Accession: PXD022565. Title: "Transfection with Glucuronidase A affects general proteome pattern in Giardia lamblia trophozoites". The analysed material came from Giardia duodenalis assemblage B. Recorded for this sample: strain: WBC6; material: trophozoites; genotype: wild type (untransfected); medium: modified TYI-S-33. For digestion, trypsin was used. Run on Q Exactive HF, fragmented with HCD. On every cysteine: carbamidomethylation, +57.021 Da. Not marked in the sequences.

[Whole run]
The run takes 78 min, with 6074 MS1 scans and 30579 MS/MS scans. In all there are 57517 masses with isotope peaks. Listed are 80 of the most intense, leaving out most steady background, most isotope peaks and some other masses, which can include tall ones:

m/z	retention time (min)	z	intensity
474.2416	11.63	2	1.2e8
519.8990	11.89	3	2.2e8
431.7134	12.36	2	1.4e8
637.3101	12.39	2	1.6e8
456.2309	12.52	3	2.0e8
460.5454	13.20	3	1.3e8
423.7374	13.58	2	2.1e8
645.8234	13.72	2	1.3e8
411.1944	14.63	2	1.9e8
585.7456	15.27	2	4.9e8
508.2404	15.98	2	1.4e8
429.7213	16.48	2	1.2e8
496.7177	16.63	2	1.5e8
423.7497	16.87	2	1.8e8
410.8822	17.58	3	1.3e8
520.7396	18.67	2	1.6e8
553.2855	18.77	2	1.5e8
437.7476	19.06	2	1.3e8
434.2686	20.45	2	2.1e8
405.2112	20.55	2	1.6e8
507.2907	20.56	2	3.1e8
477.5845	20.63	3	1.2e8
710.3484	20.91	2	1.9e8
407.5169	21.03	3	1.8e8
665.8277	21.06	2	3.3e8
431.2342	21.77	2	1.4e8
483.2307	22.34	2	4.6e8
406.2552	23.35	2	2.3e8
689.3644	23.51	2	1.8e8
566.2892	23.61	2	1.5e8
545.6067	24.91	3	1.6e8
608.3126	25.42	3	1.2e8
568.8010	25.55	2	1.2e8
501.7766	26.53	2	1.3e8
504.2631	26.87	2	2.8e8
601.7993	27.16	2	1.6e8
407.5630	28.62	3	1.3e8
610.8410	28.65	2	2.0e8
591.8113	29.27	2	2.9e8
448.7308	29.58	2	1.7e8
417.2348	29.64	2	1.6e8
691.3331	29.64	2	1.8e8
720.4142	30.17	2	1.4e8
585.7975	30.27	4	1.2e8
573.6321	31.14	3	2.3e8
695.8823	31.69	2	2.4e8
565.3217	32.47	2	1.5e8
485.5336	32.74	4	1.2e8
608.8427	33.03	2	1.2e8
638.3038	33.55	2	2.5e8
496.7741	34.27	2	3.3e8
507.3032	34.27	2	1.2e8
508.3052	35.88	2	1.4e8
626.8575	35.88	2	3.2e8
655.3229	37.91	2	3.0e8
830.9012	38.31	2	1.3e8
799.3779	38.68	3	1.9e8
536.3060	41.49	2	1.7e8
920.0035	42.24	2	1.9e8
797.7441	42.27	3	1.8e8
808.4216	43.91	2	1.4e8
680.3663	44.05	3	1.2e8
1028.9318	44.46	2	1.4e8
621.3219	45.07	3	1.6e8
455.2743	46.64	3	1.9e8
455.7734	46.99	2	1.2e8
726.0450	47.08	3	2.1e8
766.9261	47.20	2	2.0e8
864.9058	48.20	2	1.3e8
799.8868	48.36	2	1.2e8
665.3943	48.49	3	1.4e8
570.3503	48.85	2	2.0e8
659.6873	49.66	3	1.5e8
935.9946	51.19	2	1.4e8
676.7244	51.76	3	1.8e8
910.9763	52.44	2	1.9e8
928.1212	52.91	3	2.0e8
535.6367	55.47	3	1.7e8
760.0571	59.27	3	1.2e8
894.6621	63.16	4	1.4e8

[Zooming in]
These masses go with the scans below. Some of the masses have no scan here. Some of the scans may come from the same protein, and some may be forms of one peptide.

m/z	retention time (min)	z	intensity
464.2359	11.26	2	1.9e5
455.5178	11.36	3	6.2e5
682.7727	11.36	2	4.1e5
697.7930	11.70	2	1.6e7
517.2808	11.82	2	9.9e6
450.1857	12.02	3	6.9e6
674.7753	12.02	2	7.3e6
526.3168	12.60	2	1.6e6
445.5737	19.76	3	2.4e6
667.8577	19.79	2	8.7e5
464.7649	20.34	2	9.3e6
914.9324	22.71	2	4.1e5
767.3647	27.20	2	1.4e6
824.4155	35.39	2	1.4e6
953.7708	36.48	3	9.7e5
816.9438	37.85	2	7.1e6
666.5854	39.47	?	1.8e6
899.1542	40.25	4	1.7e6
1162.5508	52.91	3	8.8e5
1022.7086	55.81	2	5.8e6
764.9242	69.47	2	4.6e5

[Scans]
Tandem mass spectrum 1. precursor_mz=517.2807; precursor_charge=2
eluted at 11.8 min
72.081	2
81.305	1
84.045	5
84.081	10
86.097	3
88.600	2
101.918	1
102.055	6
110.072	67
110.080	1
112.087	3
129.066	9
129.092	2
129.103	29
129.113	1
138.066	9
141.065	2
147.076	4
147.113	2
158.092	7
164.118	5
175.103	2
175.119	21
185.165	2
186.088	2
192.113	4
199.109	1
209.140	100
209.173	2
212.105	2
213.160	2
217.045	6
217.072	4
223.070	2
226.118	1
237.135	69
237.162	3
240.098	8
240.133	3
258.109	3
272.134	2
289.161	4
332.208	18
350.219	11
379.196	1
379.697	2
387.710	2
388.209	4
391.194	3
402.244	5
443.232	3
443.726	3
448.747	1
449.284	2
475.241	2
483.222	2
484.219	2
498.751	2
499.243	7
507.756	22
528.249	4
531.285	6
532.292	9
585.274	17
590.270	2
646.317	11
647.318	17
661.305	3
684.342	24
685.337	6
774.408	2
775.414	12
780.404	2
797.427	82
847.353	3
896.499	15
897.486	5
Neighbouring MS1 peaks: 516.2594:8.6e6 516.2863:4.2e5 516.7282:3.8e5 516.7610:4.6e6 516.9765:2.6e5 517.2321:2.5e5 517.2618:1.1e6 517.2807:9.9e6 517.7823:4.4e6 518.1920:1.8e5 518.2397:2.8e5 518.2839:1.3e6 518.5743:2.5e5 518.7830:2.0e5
Peptide call: HVIVGHSER 0.99
Fragment assignments: imm. V = 72.08 | imm. E-H2O = 84.05 | imm. L/I = 86.10 | imm. E = 102.06 | imm. H = 110.07 | imm. R-NH3 = 112.09 | imm. R = 129.11 | y1-NH3 = 158.09 | y1 = 175.12 | internal VI-CO = 185.17 | a2 = 209.14 | internal VI = 213.16 | b2 = 237.14 | b3-H2O = 332.21 | b3 = 350.22 | y3 = 391.19 | y8++ = 448.75 | b4 = 449.28 | y4 = 528.25 | y5 = 585.27 | y6 = 684.34 | y7-NH3 = 780.40 | y7 = 797.43 | y8 = 896.50

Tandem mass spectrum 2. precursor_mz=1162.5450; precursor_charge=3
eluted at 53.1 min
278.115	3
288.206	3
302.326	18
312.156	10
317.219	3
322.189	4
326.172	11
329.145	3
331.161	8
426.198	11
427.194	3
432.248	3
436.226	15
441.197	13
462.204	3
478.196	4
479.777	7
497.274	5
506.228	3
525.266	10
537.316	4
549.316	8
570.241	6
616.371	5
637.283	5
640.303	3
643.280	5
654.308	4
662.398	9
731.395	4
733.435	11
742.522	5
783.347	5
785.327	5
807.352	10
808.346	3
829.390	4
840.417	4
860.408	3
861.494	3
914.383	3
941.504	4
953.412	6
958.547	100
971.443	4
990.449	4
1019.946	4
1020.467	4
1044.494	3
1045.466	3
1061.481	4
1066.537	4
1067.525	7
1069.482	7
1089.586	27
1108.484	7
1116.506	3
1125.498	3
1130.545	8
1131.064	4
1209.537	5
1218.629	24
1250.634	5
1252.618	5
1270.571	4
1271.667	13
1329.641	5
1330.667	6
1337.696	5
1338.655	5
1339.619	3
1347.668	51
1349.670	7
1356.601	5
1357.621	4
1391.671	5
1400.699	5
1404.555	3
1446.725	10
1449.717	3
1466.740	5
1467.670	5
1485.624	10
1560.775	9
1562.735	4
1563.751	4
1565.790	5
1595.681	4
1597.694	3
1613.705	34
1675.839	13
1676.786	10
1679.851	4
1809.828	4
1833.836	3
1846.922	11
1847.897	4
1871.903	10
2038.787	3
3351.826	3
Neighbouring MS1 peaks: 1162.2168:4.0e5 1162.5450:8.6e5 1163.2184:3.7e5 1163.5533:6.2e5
Peptide call: PLDDESQSVHTFEQPVDNVEEMPQALINFR via the M+1 peak 0.99
Fragment assignments: internal PVD = 312.16 | y2 = 322.19 | b3 = 326.17 | internal VDN = 329.15 | internal PVDN = 426.20 | y3 = 436.23 | b4 = 441.20 | y8++ = 479.78 | internal PVDNV = 525.27 | y4 = 549.32 | b5 = 570.24 | internal PVDNVE = 654.31 | y5 = 662.40 | y6 = 733.44 | b7 = 785.33 | b14++ = 807.35 | y14-H2O++ = 829.39 | y7 = 861.49 | y8-NH3 = 941.50 | b9-H2O = 953.41 | y8 = 958.55 | b9 = 971.44 | b18++ = 1019.95 | b19++ = 1069.48 | y9 = 1089.59 | b10 = 1108.48 | b20-NH3++ = 1125.50 | b11 = 1209.54 | y10 = 1218.63 | y11-H2O = 1329.64 | y11-NH3 = 1330.67 | y11 = 1347.67 | b12 = 1356.60 | y12 = 1446.73 | y25-NH3++ = 1449.72 | b13 = 1485.62 | y13 = 1560.78 | b14-H2O = 1595.68 | b14 = 1613.71 | y14 = 1675.84 | b16 = 1809.83 | y16 = 1871.90

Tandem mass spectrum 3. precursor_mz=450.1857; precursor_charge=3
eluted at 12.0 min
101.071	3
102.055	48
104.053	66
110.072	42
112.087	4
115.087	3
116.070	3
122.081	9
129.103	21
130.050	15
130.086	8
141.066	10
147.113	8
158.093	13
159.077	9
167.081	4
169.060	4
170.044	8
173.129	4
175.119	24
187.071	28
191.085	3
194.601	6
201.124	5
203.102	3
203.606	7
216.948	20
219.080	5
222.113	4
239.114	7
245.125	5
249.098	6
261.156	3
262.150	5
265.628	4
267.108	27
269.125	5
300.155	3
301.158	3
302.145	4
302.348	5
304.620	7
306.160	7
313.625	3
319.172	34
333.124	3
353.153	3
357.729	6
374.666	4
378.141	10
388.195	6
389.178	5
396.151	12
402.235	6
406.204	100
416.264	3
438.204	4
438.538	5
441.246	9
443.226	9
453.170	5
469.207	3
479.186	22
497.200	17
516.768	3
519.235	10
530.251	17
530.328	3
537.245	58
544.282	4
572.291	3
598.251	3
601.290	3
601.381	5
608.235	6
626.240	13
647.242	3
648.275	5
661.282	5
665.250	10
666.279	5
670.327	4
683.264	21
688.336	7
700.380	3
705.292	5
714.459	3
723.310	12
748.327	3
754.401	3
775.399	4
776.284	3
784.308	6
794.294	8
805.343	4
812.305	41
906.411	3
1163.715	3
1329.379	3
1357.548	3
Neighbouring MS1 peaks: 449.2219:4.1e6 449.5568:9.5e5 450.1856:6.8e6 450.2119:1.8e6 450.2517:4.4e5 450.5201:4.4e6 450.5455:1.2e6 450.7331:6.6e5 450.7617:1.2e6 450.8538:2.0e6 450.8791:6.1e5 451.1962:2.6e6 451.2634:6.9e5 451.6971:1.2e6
Peptide call: HEETEGEMSGSR 0.99
Fragment assignments: imm. E = 102.06 | imm. M = 104.05 | imm. H = 110.07 | imm. R-NH3 = 112.09 | y1-NH3 = 158.09 | internal EG-CO = 159.08 | internal EG-H2O = 169.06 | y1 = 175.12 | internal EG = 187.07 | internal MS-CO = 191.09 | y4-H2O++ = 194.60 | y4++ = 203.61 | internal MS = 219.08 | a2 = 239.11 | y2-NH3 = 245.13 | y2 = 262.15 | b2 = 267.11 | y5++ = 269.13 | y3-H2O = 301.16 | y3-NH3 = 302.15 | b5-H2O++ = 304.62 | b5++ = 313.63 | y3 = 319.17 | y7-H2O++ = 353.15 | b3-H2O = 378.14 | y4-H2O = 388.20 | y4-NH3 = 389.18 | b3 = 396.15 | y4 = 406.20 | a4 = 469.21 | b4-H2O = 479.19 | b4 = 497.20 | y5-H2O = 519.24 | y5 = 537.25 | b5-H2O = 608.24 | b5 = 626.24 | y6-H2O = 648.28 | b6-H2O = 665.25 | b6 = 683.26 | y7-H2O = 705.29 | y7 = 723.31 | a7 = 784.31 | b7-H2O = 794.29 | b7 = 812.31

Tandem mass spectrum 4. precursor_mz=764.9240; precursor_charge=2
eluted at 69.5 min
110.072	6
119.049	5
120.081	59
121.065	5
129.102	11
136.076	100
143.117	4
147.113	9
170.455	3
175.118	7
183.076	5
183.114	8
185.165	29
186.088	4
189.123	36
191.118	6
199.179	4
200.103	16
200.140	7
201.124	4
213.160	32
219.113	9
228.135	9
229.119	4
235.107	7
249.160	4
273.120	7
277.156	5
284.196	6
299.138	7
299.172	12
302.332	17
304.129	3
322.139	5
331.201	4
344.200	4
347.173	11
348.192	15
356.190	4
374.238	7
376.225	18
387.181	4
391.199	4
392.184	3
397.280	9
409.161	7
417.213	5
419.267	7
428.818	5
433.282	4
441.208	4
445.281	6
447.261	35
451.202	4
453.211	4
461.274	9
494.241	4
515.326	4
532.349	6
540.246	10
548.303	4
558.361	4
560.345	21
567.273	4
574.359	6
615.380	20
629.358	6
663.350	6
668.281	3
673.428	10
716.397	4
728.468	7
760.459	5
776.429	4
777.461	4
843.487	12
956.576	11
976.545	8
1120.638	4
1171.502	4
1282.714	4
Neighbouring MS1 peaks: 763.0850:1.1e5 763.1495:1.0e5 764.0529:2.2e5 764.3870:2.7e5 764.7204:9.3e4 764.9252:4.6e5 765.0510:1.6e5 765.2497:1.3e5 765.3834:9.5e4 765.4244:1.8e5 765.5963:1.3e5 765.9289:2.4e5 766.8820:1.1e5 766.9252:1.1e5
Peptide call: VLYAILSSFFAQVA 0.99
Fragment assignments: imm. F = 120.08 | imm. Y = 136.08 | internal LS-H2O = 183.11 | a2 = 185.17 | y2 = 189.12 | internal FA-CO = 191.12 | internal AQ = 200.10 | internal QV-CO = 200.14 | internal LS = 201.12 | b2 = 213.16 | internal FA = 219.11 | internal QV = 228.14 | internal YA = 235.11 | internal LY-CO = 249.16 | internal LY = 277.16 | y3-H2O = 299.17 | internal SSF-H2O = 304.13 | internal SSF = 322.14 | internal FAQ = 347.17 | internal LYA = 348.19 | b3 = 376.23 | a4 = 419.27 | b4 = 447.26 | internal SFFA = 453.21 | internal LYAI = 461.27 | internal FFAQ = 494.24 | a5 = 532.35 | b5 = 560.35 | b6 = 673.43 | b7 = 760.46 | b9-H2O = 976.55
Probable co-eluting peptide: TGNVMDYVQYYLDLGLANIK (3+), giving y1 = 147.11 | b3 = 273.12 | y3 = 374.24 | y5 = 558.36 | y6 = 615.38 | y7 = 728.47 | y9 = 956.58 | b10 = 1171.50

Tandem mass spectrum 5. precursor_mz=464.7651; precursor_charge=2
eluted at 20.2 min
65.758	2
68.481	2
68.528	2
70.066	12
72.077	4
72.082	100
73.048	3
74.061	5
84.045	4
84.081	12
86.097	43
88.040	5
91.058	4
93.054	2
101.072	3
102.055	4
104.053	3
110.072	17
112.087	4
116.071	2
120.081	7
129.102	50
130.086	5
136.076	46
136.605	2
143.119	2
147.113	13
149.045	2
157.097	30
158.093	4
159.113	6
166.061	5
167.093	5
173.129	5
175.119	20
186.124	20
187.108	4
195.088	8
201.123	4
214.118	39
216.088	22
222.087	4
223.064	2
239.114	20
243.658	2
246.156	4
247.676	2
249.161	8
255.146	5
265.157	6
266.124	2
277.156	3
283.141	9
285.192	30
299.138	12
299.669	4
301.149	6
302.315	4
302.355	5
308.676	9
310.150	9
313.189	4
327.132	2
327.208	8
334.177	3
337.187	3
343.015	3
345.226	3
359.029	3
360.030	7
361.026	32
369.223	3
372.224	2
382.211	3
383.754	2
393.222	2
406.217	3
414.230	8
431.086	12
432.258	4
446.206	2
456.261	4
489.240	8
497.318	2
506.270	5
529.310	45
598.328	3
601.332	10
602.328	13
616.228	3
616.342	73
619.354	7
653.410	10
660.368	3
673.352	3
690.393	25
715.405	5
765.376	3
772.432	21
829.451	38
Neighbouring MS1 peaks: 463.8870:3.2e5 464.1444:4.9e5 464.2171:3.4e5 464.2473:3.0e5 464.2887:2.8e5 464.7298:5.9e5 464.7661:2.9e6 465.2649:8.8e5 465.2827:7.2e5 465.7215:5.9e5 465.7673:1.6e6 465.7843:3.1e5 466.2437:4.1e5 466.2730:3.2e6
Peptide call: VGGVSPSGLR 0.99
Fragment assignments: imm. P = 70.07 | imm. V = 72.08 | imm. L/I = 86.10 | imm. R-NH3 = 112.09 | a2 = 129.10 | b2 = 157.10 | y1-NH3 = 158.09 | internal VS-CO = 159.11 | y1 = 175.12 | a3 = 186.12 | internal VS = 187.11 | b3 = 214.12 | y5++ = 265.16 | a4 = 285.19 | y6-H2O++ = 299.67 | internal GGVS = 301.15 | y6++ = 308.68 | b4 = 313.19 | y3 = 345.23 | b5-H2O = 382.21 | y4 = 432.26 | y5 = 529.31 | y6-H2O = 598.33 | y6 = 616.34 | y7 = 715.41 | y8 = 772.43 | y9 = 829.45

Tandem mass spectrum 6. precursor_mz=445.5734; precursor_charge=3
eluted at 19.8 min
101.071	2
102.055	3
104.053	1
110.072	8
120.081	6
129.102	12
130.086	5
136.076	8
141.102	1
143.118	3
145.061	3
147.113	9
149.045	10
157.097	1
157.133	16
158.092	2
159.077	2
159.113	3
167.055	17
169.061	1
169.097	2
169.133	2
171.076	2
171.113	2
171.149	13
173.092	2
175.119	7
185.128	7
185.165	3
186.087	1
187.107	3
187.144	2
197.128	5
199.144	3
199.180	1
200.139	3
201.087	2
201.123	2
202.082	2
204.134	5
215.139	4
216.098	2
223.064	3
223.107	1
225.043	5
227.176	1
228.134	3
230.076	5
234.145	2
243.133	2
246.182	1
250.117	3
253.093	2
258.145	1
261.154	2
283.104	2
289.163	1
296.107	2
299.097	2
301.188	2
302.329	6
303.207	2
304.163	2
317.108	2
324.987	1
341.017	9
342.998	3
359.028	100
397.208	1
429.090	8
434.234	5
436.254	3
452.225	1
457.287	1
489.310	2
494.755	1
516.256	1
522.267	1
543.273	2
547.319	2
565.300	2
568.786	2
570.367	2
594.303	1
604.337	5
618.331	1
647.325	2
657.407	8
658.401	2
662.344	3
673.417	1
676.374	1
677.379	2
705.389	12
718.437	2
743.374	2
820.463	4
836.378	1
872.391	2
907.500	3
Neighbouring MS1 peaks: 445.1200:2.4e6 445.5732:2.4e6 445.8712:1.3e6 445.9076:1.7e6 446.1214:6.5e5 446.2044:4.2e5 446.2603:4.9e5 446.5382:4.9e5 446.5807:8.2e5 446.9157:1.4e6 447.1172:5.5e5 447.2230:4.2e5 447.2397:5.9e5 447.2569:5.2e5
Peptide call: VVDNSYSLRPGK 0.99
Fragment assignments: y1-H2O = 129.10 | y1-NH3 = 130.09 | imm. Y = 136.08 | y1 = 147.11 | a2 = 171.15 | y2-NH3 = 187.11 | b2 = 199.14 | y2 = 204.13 | y3 = 301.19 | y4 = 457.29 | y10++ = 568.79 | y5 = 570.37 | y11++ = 618.33 | y6 = 657.41 | y7 = 820.46 | y8 = 907.50

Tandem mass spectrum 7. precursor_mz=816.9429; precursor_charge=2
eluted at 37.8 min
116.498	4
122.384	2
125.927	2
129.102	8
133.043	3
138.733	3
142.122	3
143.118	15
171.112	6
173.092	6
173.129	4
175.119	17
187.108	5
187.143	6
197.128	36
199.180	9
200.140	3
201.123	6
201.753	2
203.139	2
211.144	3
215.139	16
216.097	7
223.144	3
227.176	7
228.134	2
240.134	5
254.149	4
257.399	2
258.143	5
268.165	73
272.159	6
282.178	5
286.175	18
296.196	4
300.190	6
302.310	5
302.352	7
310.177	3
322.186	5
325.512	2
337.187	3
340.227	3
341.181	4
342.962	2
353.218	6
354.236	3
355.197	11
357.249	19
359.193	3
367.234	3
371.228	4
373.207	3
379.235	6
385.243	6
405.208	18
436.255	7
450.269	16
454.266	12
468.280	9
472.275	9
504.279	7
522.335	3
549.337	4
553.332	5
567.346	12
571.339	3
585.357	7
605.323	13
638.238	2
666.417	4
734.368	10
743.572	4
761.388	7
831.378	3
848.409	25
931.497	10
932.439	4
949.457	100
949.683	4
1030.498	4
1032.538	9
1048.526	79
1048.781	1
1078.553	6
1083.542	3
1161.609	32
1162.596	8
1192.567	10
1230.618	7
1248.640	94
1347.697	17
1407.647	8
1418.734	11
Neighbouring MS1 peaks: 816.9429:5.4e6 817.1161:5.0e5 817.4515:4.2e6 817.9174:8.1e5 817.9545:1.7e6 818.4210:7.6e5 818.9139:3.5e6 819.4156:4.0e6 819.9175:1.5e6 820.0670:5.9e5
Peptide call: LTAVSLVTNETVTER 0.99
Fragment assignments: internal AV-CO = 143.12 | internal AV = 171.11 | internal TA = 173.09 | internal SL-CO = 173.13 | y1 = 175.12 | internal VS = 187.11 | a2 = 187.14 | b2-H2O = 197.13 | internal SL = 201.12 | b2 = 215.14 | internal TN = 216.10 | internal AVS-H2O = 240.13 | internal TAV-H2O = 254.15 | internal AVS = 258.14 | b3-H2O = 268.17 | internal TAV = 272.16 | internal VSL-H2O = 282.18 | b3 = 286.18 | internal VSL = 300.19 | a4 = 357.25 | internal TAVS = 359.19 | b4-H2O = 367.23 | internal AVSL = 371.23 | b4 = 385.24 | y3 = 405.21 | b5-H2O = 454.27 | b5 = 472.28 | y4 = 504.28 | b6-H2O = 567.35 | b6 = 585.36 | y5 = 605.32 | b7-H2O = 666.42 | y6 = 734.37 | y7-NH3 = 831.38 | y7 = 848.41 | y8 = 949.46 | y9 = 1048.53 | y10 = 1161.61 | y11 = 1248.64 | y12 = 1347.70 | y13 = 1418.73

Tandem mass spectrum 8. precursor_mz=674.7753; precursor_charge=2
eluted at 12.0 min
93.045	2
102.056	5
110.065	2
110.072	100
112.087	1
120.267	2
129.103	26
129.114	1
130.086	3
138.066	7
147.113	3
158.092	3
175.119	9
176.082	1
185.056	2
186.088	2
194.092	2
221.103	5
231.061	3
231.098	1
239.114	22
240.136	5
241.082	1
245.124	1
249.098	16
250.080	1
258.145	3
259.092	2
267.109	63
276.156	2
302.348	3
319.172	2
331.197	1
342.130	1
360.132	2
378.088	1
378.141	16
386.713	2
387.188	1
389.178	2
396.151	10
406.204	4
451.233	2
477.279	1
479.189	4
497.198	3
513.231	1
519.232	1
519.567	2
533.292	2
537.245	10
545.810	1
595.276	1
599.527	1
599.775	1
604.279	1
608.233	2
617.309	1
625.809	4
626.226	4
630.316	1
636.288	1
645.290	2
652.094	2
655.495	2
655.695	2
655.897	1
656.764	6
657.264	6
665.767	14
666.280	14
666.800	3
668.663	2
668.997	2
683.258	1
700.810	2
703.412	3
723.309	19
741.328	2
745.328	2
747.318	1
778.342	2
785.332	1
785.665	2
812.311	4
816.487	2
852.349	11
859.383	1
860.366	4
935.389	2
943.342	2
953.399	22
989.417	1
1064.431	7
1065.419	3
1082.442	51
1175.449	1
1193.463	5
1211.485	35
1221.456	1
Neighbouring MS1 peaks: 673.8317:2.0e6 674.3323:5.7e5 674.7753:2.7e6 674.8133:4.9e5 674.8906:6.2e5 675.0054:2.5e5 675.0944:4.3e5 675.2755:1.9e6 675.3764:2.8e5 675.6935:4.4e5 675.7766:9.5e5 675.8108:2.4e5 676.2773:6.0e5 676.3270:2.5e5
The same neutral mass as scan 3, in a different charge state and at about the same time. The peaks in common include scan 3's b4, b6, b7, y1, y3, y4, y5 and y7.
Peptide call: HEETEGEMSGSR 0.99
Fragment assignments: imm. E = 102.06 | imm. H = 110.07 | imm. R-NH3 = 112.09 | imm. R = 129.11 | y1-NH3 = 158.09 | y1 = 175.12 | internal ET = 231.10 | a2 = 239.11 | internal EE-H2O = 241.08 | y2-NH3 = 245.12 | b2-H2O = 249.10 | internal EE = 259.09 | b2 = 267.11 | y3 = 319.17 | b3-H2O = 378.14 | y4-NH3 = 389.18 | b3 = 396.15 | y4 = 406.20 | b4-H2O = 479.19 | b4 = 497.20 | y5-H2O = 519.23 | y5 = 537.25 | b5-H2O = 608.23 | precursor-H2O++ = 665.77 | y6 = 666.28 | b6 = 683.26 | y7 = 723.31 | b7 = 812.31 | y8 = 852.35 | y9-H2O = 935.39 | b8 = 943.34 | y9 = 953.40 | y10-H2O = 1064.43 | y10-NH3 = 1065.42 | y10 = 1082.44 | y11-H2O = 1193.46 | y11 = 1211.49

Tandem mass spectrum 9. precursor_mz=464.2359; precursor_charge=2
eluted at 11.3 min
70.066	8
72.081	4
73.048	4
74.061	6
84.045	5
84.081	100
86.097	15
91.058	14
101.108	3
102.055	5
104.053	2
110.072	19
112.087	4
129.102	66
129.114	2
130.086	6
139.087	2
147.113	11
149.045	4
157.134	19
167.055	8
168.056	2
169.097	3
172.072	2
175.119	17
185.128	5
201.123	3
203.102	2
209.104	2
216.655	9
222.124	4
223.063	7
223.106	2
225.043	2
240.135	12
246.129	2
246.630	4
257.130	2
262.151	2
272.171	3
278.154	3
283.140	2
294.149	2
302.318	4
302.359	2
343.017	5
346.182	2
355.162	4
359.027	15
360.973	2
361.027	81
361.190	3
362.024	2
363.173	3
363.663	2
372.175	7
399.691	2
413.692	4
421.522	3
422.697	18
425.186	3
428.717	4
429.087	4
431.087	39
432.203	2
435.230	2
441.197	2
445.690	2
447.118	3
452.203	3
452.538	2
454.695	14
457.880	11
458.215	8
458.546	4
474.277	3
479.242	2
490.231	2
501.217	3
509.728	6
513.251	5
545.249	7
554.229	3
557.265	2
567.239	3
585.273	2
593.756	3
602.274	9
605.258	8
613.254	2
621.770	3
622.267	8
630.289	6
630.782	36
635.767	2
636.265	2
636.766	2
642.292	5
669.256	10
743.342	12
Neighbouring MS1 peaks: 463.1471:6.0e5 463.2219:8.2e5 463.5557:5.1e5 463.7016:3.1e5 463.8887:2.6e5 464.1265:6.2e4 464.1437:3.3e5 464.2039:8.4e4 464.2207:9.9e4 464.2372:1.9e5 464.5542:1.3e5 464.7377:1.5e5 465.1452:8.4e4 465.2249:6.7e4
Peptide call: ALTENHSR 0.90
Fragment assignments: imm. T = 74.06 | imm. E-H2O = 84.05 | imm. L/I = 86.10 | imm. E = 102.06 | imm. H = 110.07 | imm. R-NH3 = 112.09 | imm. R = 129.11 | a2 = 157.13 | y1 = 175.12 | b2 = 185.13 | y4++ = 257.13 | y2 = 262.15 | y6-H2O++ = 363.17 | y6-NH3++ = 363.66 | y6++ = 372.18 | y7++ = 428.72 | y4 = 513.25 | y5 = 642.29 | y6 = 743.34

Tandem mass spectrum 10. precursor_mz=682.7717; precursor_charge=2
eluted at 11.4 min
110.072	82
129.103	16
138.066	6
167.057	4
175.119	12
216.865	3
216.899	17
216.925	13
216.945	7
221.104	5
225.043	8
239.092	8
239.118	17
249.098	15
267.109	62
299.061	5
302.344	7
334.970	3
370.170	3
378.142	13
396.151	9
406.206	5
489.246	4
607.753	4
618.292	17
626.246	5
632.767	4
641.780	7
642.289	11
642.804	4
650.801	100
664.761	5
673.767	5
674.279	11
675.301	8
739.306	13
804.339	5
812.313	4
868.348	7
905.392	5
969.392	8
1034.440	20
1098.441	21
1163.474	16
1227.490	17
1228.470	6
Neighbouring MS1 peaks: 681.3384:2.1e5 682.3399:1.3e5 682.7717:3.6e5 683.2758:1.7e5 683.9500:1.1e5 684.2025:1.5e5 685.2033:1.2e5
Compared with scan 8, the neutral mass is about 15.99 Da heavier. The peaks in common include scan 8's b2, b3, b7, y1 and y4. Moved by the same mass: that scan's y7 to 739.31, y8 to 868.35, y9 to 969.39, y10 to 1098.44, y11 to 1227.49.
Peptide call: HEETEGEM(ox)SGSR 0.99
Fragment assignments: imm. H = 110.07 | y1 = 175.12 | a2 = 239.12 | b2-H2O = 249.10 | b2 = 267.11 | b3-H2O = 378.14 | b3 = 396.15 | y4 = 406.21 | y5-CH4SO = 489.25 | b5 = 626.25 | precursor-H2O++ = 673.77 | y7 = 739.31 | b7 = 812.31 | y8 = 868.35 | y9-CH4SO = 905.39 | y9 = 969.39 | y10-CH4SO = 1034.44 | y10 = 1098.44 | y11 = 1227.49

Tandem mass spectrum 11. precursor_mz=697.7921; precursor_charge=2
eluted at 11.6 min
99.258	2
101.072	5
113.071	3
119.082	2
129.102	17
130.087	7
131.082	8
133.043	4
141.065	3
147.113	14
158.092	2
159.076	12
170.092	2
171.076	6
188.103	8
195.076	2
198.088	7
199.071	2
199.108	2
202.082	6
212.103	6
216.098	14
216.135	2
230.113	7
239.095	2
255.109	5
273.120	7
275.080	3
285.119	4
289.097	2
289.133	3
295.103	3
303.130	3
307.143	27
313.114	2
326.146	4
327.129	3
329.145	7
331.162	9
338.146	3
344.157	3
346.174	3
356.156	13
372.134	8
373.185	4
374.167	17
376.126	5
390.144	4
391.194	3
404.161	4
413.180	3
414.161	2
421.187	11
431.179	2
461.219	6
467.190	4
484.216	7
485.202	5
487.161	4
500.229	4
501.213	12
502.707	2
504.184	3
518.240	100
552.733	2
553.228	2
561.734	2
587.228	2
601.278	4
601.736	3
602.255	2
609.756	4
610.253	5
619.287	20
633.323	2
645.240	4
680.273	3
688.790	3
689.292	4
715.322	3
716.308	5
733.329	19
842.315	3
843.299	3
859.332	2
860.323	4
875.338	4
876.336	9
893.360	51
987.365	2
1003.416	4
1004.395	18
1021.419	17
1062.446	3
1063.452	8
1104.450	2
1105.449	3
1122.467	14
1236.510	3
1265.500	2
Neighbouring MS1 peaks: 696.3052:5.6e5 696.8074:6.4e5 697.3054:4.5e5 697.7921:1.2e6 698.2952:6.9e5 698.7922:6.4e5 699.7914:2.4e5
Peptide call: ASNTQCNTPNCK 0.99
Fragment assignments: imm. Q = 101.07 | y1-H2O = 129.10 | y1-NH3 = 130.09 | a2 = 131.08 | imm. C(cam) = 133.04 | b2-H2O = 141.07 | y1 = 147.11 | b2 = 159.08 | internal NT-CO = 188.10 | internal NT-H2O = 198.09 | internal TP = 199.11 | internal SN = 202.08 | internal PN = 212.10 | internal NT = 216.10 | internal TQ = 230.11 | b3-H2O = 255.11 | b3 = 273.12 | internal CN = 275.08 | internal SNT-H2O = 285.12 | internal QC = 289.10 | y2-H2O = 289.13 | internal SNT = 303.13 | y2 = 307.14 | internal NTQ-H2O = 326.15 | internal NTQ = 344.16 | a4 = 346.17 | b4-H2O = 356.16 | internal PNC = 372.13 | b4 = 374.17 | internal CNT = 376.13 | internal TQC = 390.14 | y3-NH3 = 404.16 | y3 = 421.19 | b5-H2O = 484.22 | b5-NH3 = 485.20 | y4-H2O = 500.23 | y4-NH3 = 501.21 | internal NTQC = 504.18 | y4 = 518.24 | y9-H2O++ = 552.73 | y9-NH3++ = 553.23 | y9++ = 561.73 | y5-H2O = 601.28 | y5-NH3 = 602.26 | y10-H2O++ = 609.76 | y10-H2O++ iso1 = 610.25 | y5 = 619.29 | precursor-H2O++ = 688.79 | precursor-H2O++ iso1 = 689.29 | y6-H2O = 715.32 | y6-NH3 = 716.31 | y6 = 733.33 | b8-H2O = 859.33 | b8-NH3 = 860.32 | y7-NH3 = 876.34 | y7 = 893.36 | y8-H2O = 1003.42 | y8-NH3 = 1004.40 | y8 = 1021.42 | y9-H2O = 1104.45 | y9-NH3 = 1105.45 | y9 = 1122.47 | y10 = 1236.51

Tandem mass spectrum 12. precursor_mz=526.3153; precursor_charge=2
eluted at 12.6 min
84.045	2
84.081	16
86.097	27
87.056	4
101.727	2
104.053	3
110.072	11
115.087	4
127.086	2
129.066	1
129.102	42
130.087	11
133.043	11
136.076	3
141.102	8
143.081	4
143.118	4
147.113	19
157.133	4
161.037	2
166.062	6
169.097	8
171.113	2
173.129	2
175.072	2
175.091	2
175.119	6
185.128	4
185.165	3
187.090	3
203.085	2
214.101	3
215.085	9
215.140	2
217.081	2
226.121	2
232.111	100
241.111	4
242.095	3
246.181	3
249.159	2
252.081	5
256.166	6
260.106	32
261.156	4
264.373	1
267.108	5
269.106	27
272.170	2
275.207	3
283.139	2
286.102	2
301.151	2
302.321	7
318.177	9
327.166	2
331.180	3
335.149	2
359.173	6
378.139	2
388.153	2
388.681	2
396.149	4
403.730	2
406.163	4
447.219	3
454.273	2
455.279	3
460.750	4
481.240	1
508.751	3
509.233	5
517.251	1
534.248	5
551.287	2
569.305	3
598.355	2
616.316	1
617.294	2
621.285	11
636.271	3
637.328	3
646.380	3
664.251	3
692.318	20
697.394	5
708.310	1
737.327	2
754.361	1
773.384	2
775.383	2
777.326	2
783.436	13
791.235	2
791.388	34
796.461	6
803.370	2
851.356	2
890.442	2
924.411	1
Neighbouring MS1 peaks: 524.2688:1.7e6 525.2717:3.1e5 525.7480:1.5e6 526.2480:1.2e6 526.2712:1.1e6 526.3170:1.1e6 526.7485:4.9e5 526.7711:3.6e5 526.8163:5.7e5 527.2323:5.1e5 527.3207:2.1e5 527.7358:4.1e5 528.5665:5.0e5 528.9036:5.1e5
Peptide call: AALVKDHAVK 0.99
Fragment assignments: imm. K-NH3 = 84.08 | imm. L/I = 86.10 | imm. H = 110.07 | a2 = 115.09 | y1-H2O = 129.10 | y1-NH3 = 130.09 | b2 = 143.08 | y1 = 147.11 | y2 = 246.18 | b3 = 256.17 | b8++ = 403.73 | y4 = 454.27 | y8++ = 455.28 | y5-H2O = 551.29 | y5 = 569.31 | b6 = 598.36 | y6 = 697.39 | y7 = 796.46
Probable co-eluting peptide: CVVASSEGNK (2+), giving b2 = 260.11 | y2 = 261.16 | y3 = 318.18 | b3 = 359.17 | y4 = 447.22 | y5 = 534.25 | y6 = 621.29 | y7 = 692.32 | y8 = 791.39

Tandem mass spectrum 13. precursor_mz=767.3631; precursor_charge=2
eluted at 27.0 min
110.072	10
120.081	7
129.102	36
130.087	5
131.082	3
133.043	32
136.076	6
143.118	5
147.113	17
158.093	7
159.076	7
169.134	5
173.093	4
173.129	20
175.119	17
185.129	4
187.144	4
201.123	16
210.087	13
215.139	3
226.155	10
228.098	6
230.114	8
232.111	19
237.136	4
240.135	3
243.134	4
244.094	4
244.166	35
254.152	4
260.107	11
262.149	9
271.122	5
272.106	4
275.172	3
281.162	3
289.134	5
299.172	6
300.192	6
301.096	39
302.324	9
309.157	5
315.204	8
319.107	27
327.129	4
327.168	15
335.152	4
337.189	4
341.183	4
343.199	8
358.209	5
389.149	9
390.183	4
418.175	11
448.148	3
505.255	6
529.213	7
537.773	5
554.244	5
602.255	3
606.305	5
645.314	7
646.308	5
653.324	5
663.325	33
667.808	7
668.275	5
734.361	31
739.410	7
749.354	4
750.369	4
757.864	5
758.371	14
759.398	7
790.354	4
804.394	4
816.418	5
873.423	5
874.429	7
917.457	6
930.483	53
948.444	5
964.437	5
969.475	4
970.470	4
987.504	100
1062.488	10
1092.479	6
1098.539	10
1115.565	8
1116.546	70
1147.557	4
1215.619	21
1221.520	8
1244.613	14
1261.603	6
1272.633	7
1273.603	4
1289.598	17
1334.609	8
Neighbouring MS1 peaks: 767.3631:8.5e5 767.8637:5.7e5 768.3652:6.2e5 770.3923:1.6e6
Peptide call: GTCVEGPVAGTGLCR 0.99
Fragment assignments: a2 = 131.08 | imm. C(cam) = 133.04 | y1-NH3 = 158.09 | b2 = 159.08 | y1 = 175.12 | internal AGT = 230.11 | internal CV-CO = 232.11 | internal GPV = 254.15 | internal CV = 260.11 | b3-H2O = 301.10 | b3 = 319.11 | y2 = 335.15 | internal CVE = 389.15 | a4 = 390.18 | b4 = 418.18 | y4 = 505.26 | y5 = 606.31 | y6-H2O = 645.31 | y6 = 663.33 | y7 = 734.36 | y9 = 930.48 | y10-NH3 = 970.47 | y10 = 987.50 | y11-H2O = 1098.54 | y11 = 1116.55 | y12 = 1215.62
Probable co-eluting peptide: SIIEQCHIEYDK (2+), giving y1 = 147.11 | b2 = 201.12 | y4 = 554.24 | y6 = 804.39 | y8 = 1092.48 | y9 = 1221.52 | y10 = 1334.61

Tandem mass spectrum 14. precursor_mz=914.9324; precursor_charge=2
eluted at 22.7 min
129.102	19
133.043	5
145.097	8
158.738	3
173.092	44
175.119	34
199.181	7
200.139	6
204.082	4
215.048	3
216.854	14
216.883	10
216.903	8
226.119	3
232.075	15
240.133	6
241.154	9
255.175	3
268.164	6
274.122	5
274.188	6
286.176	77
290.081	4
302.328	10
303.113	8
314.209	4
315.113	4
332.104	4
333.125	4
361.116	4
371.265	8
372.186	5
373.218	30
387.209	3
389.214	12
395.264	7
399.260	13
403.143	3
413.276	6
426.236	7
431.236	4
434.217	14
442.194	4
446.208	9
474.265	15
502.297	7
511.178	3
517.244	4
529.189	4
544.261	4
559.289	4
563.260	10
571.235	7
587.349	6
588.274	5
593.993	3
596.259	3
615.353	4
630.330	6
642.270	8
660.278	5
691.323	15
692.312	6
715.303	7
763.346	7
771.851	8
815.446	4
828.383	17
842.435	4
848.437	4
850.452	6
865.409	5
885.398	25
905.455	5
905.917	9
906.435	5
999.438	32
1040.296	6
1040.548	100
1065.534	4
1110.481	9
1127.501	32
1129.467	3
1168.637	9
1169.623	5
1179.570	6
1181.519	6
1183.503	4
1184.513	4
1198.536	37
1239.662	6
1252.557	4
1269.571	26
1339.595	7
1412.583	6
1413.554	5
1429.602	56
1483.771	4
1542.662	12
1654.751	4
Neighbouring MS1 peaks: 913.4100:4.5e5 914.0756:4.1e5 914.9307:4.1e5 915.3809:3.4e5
Peptide call: TALICAAQNGHQECVR via the M+1 peak 0.99
Fragment assignments: imm. C(cam) = 133.04 | a2 = 145.10 | b2 = 173.09 | y1 = 175.12 | internal CA-CO = 204.08 | internal CA = 232.08 | b3-H2O = 268.16 | internal IC = 274.12 | y2 = 274.19 | b3 = 286.18 | internal EC = 290.08 | internal CAA = 303.11 | a4 = 371.27 | b4 = 399.26 | y3 = 434.22 | b5 = 559.29 | y4 = 563.26 | b6 = 630.33 | y5 = 691.32 | y12++ = 715.30 | y13++ = 771.85 | y6 = 828.38 | y7 = 885.40 | precursor-NH3++ = 905.92 | y8 = 999.44 | y9-NH3 = 1110.48 | y9 = 1127.50 | y10-NH3 = 1181.52 | y10 = 1198.54 | y11-NH3 = 1252.56 | y11 = 1269.57 | y12-NH3 = 1412.58 | y12 = 1429.60

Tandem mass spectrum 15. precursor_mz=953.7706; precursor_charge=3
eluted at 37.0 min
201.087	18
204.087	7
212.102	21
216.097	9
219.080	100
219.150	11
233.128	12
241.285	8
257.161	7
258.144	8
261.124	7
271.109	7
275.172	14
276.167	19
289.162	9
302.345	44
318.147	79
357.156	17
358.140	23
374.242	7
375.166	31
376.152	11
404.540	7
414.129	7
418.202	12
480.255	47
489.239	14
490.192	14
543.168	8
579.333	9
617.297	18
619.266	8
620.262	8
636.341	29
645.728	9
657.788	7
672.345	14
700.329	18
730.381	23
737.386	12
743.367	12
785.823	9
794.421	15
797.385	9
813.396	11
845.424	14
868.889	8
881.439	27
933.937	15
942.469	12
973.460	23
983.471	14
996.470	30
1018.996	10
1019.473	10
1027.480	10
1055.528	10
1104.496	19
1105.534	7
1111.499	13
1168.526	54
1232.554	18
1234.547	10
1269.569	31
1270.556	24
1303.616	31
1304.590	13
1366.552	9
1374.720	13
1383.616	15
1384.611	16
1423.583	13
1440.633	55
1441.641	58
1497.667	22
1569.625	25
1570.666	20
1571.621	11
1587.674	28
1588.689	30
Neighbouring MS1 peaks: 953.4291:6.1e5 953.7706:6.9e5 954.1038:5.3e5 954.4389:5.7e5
Peptide call: NPYDSNMAVLQQGHAQMQDIQAENR via the M+1 peak 0.95
Fragment assignments: b2 = 212.10 | y2 = 289.16 | b3-H2O = 357.16 | b3-NH3 = 358.14 | b3 = 375.17 | internal PYD = 376.15 | y3 = 418.20 | y4 = 489.24 | b4 = 490.19 | y5 = 617.30 | y6 = 730.38 | y7 = 845.42 | b16-H2O++ = 868.89 | y16++ = 933.94 | y8 = 973.46 | y17++ = 983.47 | y18++ = 1019.00 | y9 = 1104.50 | y10 = 1232.55 | y11 = 1303.62 | y13 = 1497.67

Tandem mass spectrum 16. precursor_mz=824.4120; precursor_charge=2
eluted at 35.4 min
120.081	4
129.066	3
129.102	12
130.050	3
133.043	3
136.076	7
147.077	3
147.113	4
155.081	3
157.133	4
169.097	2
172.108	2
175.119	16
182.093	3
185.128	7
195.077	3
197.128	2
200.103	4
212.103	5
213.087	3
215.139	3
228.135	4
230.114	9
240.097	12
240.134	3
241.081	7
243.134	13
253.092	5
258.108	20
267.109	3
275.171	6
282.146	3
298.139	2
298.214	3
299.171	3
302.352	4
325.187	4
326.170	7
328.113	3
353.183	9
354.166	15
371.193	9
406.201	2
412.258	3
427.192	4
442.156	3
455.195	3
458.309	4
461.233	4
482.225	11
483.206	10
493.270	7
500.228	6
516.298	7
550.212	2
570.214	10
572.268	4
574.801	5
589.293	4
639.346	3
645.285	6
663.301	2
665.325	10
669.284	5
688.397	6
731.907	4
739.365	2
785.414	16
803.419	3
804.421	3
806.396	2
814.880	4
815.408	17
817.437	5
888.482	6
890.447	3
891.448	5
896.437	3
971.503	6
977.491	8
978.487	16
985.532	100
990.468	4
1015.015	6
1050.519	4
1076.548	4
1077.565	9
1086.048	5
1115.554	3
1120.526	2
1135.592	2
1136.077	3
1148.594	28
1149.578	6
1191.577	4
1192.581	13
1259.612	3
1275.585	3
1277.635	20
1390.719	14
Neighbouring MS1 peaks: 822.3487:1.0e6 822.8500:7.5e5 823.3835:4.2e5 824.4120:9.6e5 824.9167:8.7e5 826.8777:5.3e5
Peptide call: QEIEYPAETEAVIR 0.99
Fragment assignments: imm. Y = 136.08 | internal PA = 169.10 | y1 = 175.12 | internal EI-CO = 215.14 | a2 = 230.11 | b2-H2O = 240.10 | b2-NH3 = 241.08 | internal EI = 243.13 | b2 = 258.11 | internal PAE = 298.14 | b3-H2O = 353.18 | b3-NH3 = 354.17 | b3 = 371.19 | internal IEY = 406.20 | y4 = 458.31 | b4-H2O = 482.23 | b4-NH3 = 483.21 | y9++ = 493.27 | y10++ = 574.80 | b5-H2O = 645.29 | b5 = 663.30 | y6 = 688.40 | precursor-H2O++ = 815.41 | y7 = 817.44 | y8 = 888.48 | y9 = 985.53 | y10 = 1148.59 | y11 = 1277.64 | y12 = 1390.72

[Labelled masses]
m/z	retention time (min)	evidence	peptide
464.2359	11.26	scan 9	ALTENHSR
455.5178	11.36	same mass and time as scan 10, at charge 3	HEETEGEM(ox)SGSR
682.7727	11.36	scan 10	HEETEGEM(ox)SGSR
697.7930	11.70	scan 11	ASNTQCNTPNCK
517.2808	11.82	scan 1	HVIVGHSER
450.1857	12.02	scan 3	HEETEGEMSGSR
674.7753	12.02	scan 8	HEETEGEMSGSR
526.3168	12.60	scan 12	AALVKDHAVK
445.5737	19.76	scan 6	VVDNSYSLRPGK
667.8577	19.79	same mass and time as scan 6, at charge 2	VVDNSYSLRPGK
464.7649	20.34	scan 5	VGGVSPSGLR
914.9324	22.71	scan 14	TALICAAQNGHQECVR via the M+1 peak
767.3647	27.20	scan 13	GTCVEGPVAGTGLCR
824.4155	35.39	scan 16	QEIEYPAETEAVIR
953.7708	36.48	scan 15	NPYDSNMAVLQQGHAQMQDIQAENR via the M+1 peak
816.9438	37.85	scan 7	LTAVSLVTNETVTER
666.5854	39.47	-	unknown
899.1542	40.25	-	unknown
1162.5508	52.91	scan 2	PLDDESQSVHTFEQPVDNVEEMPQALINFR via the M+1 peak
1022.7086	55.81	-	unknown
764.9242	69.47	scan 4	VLYAILSSFFAQVA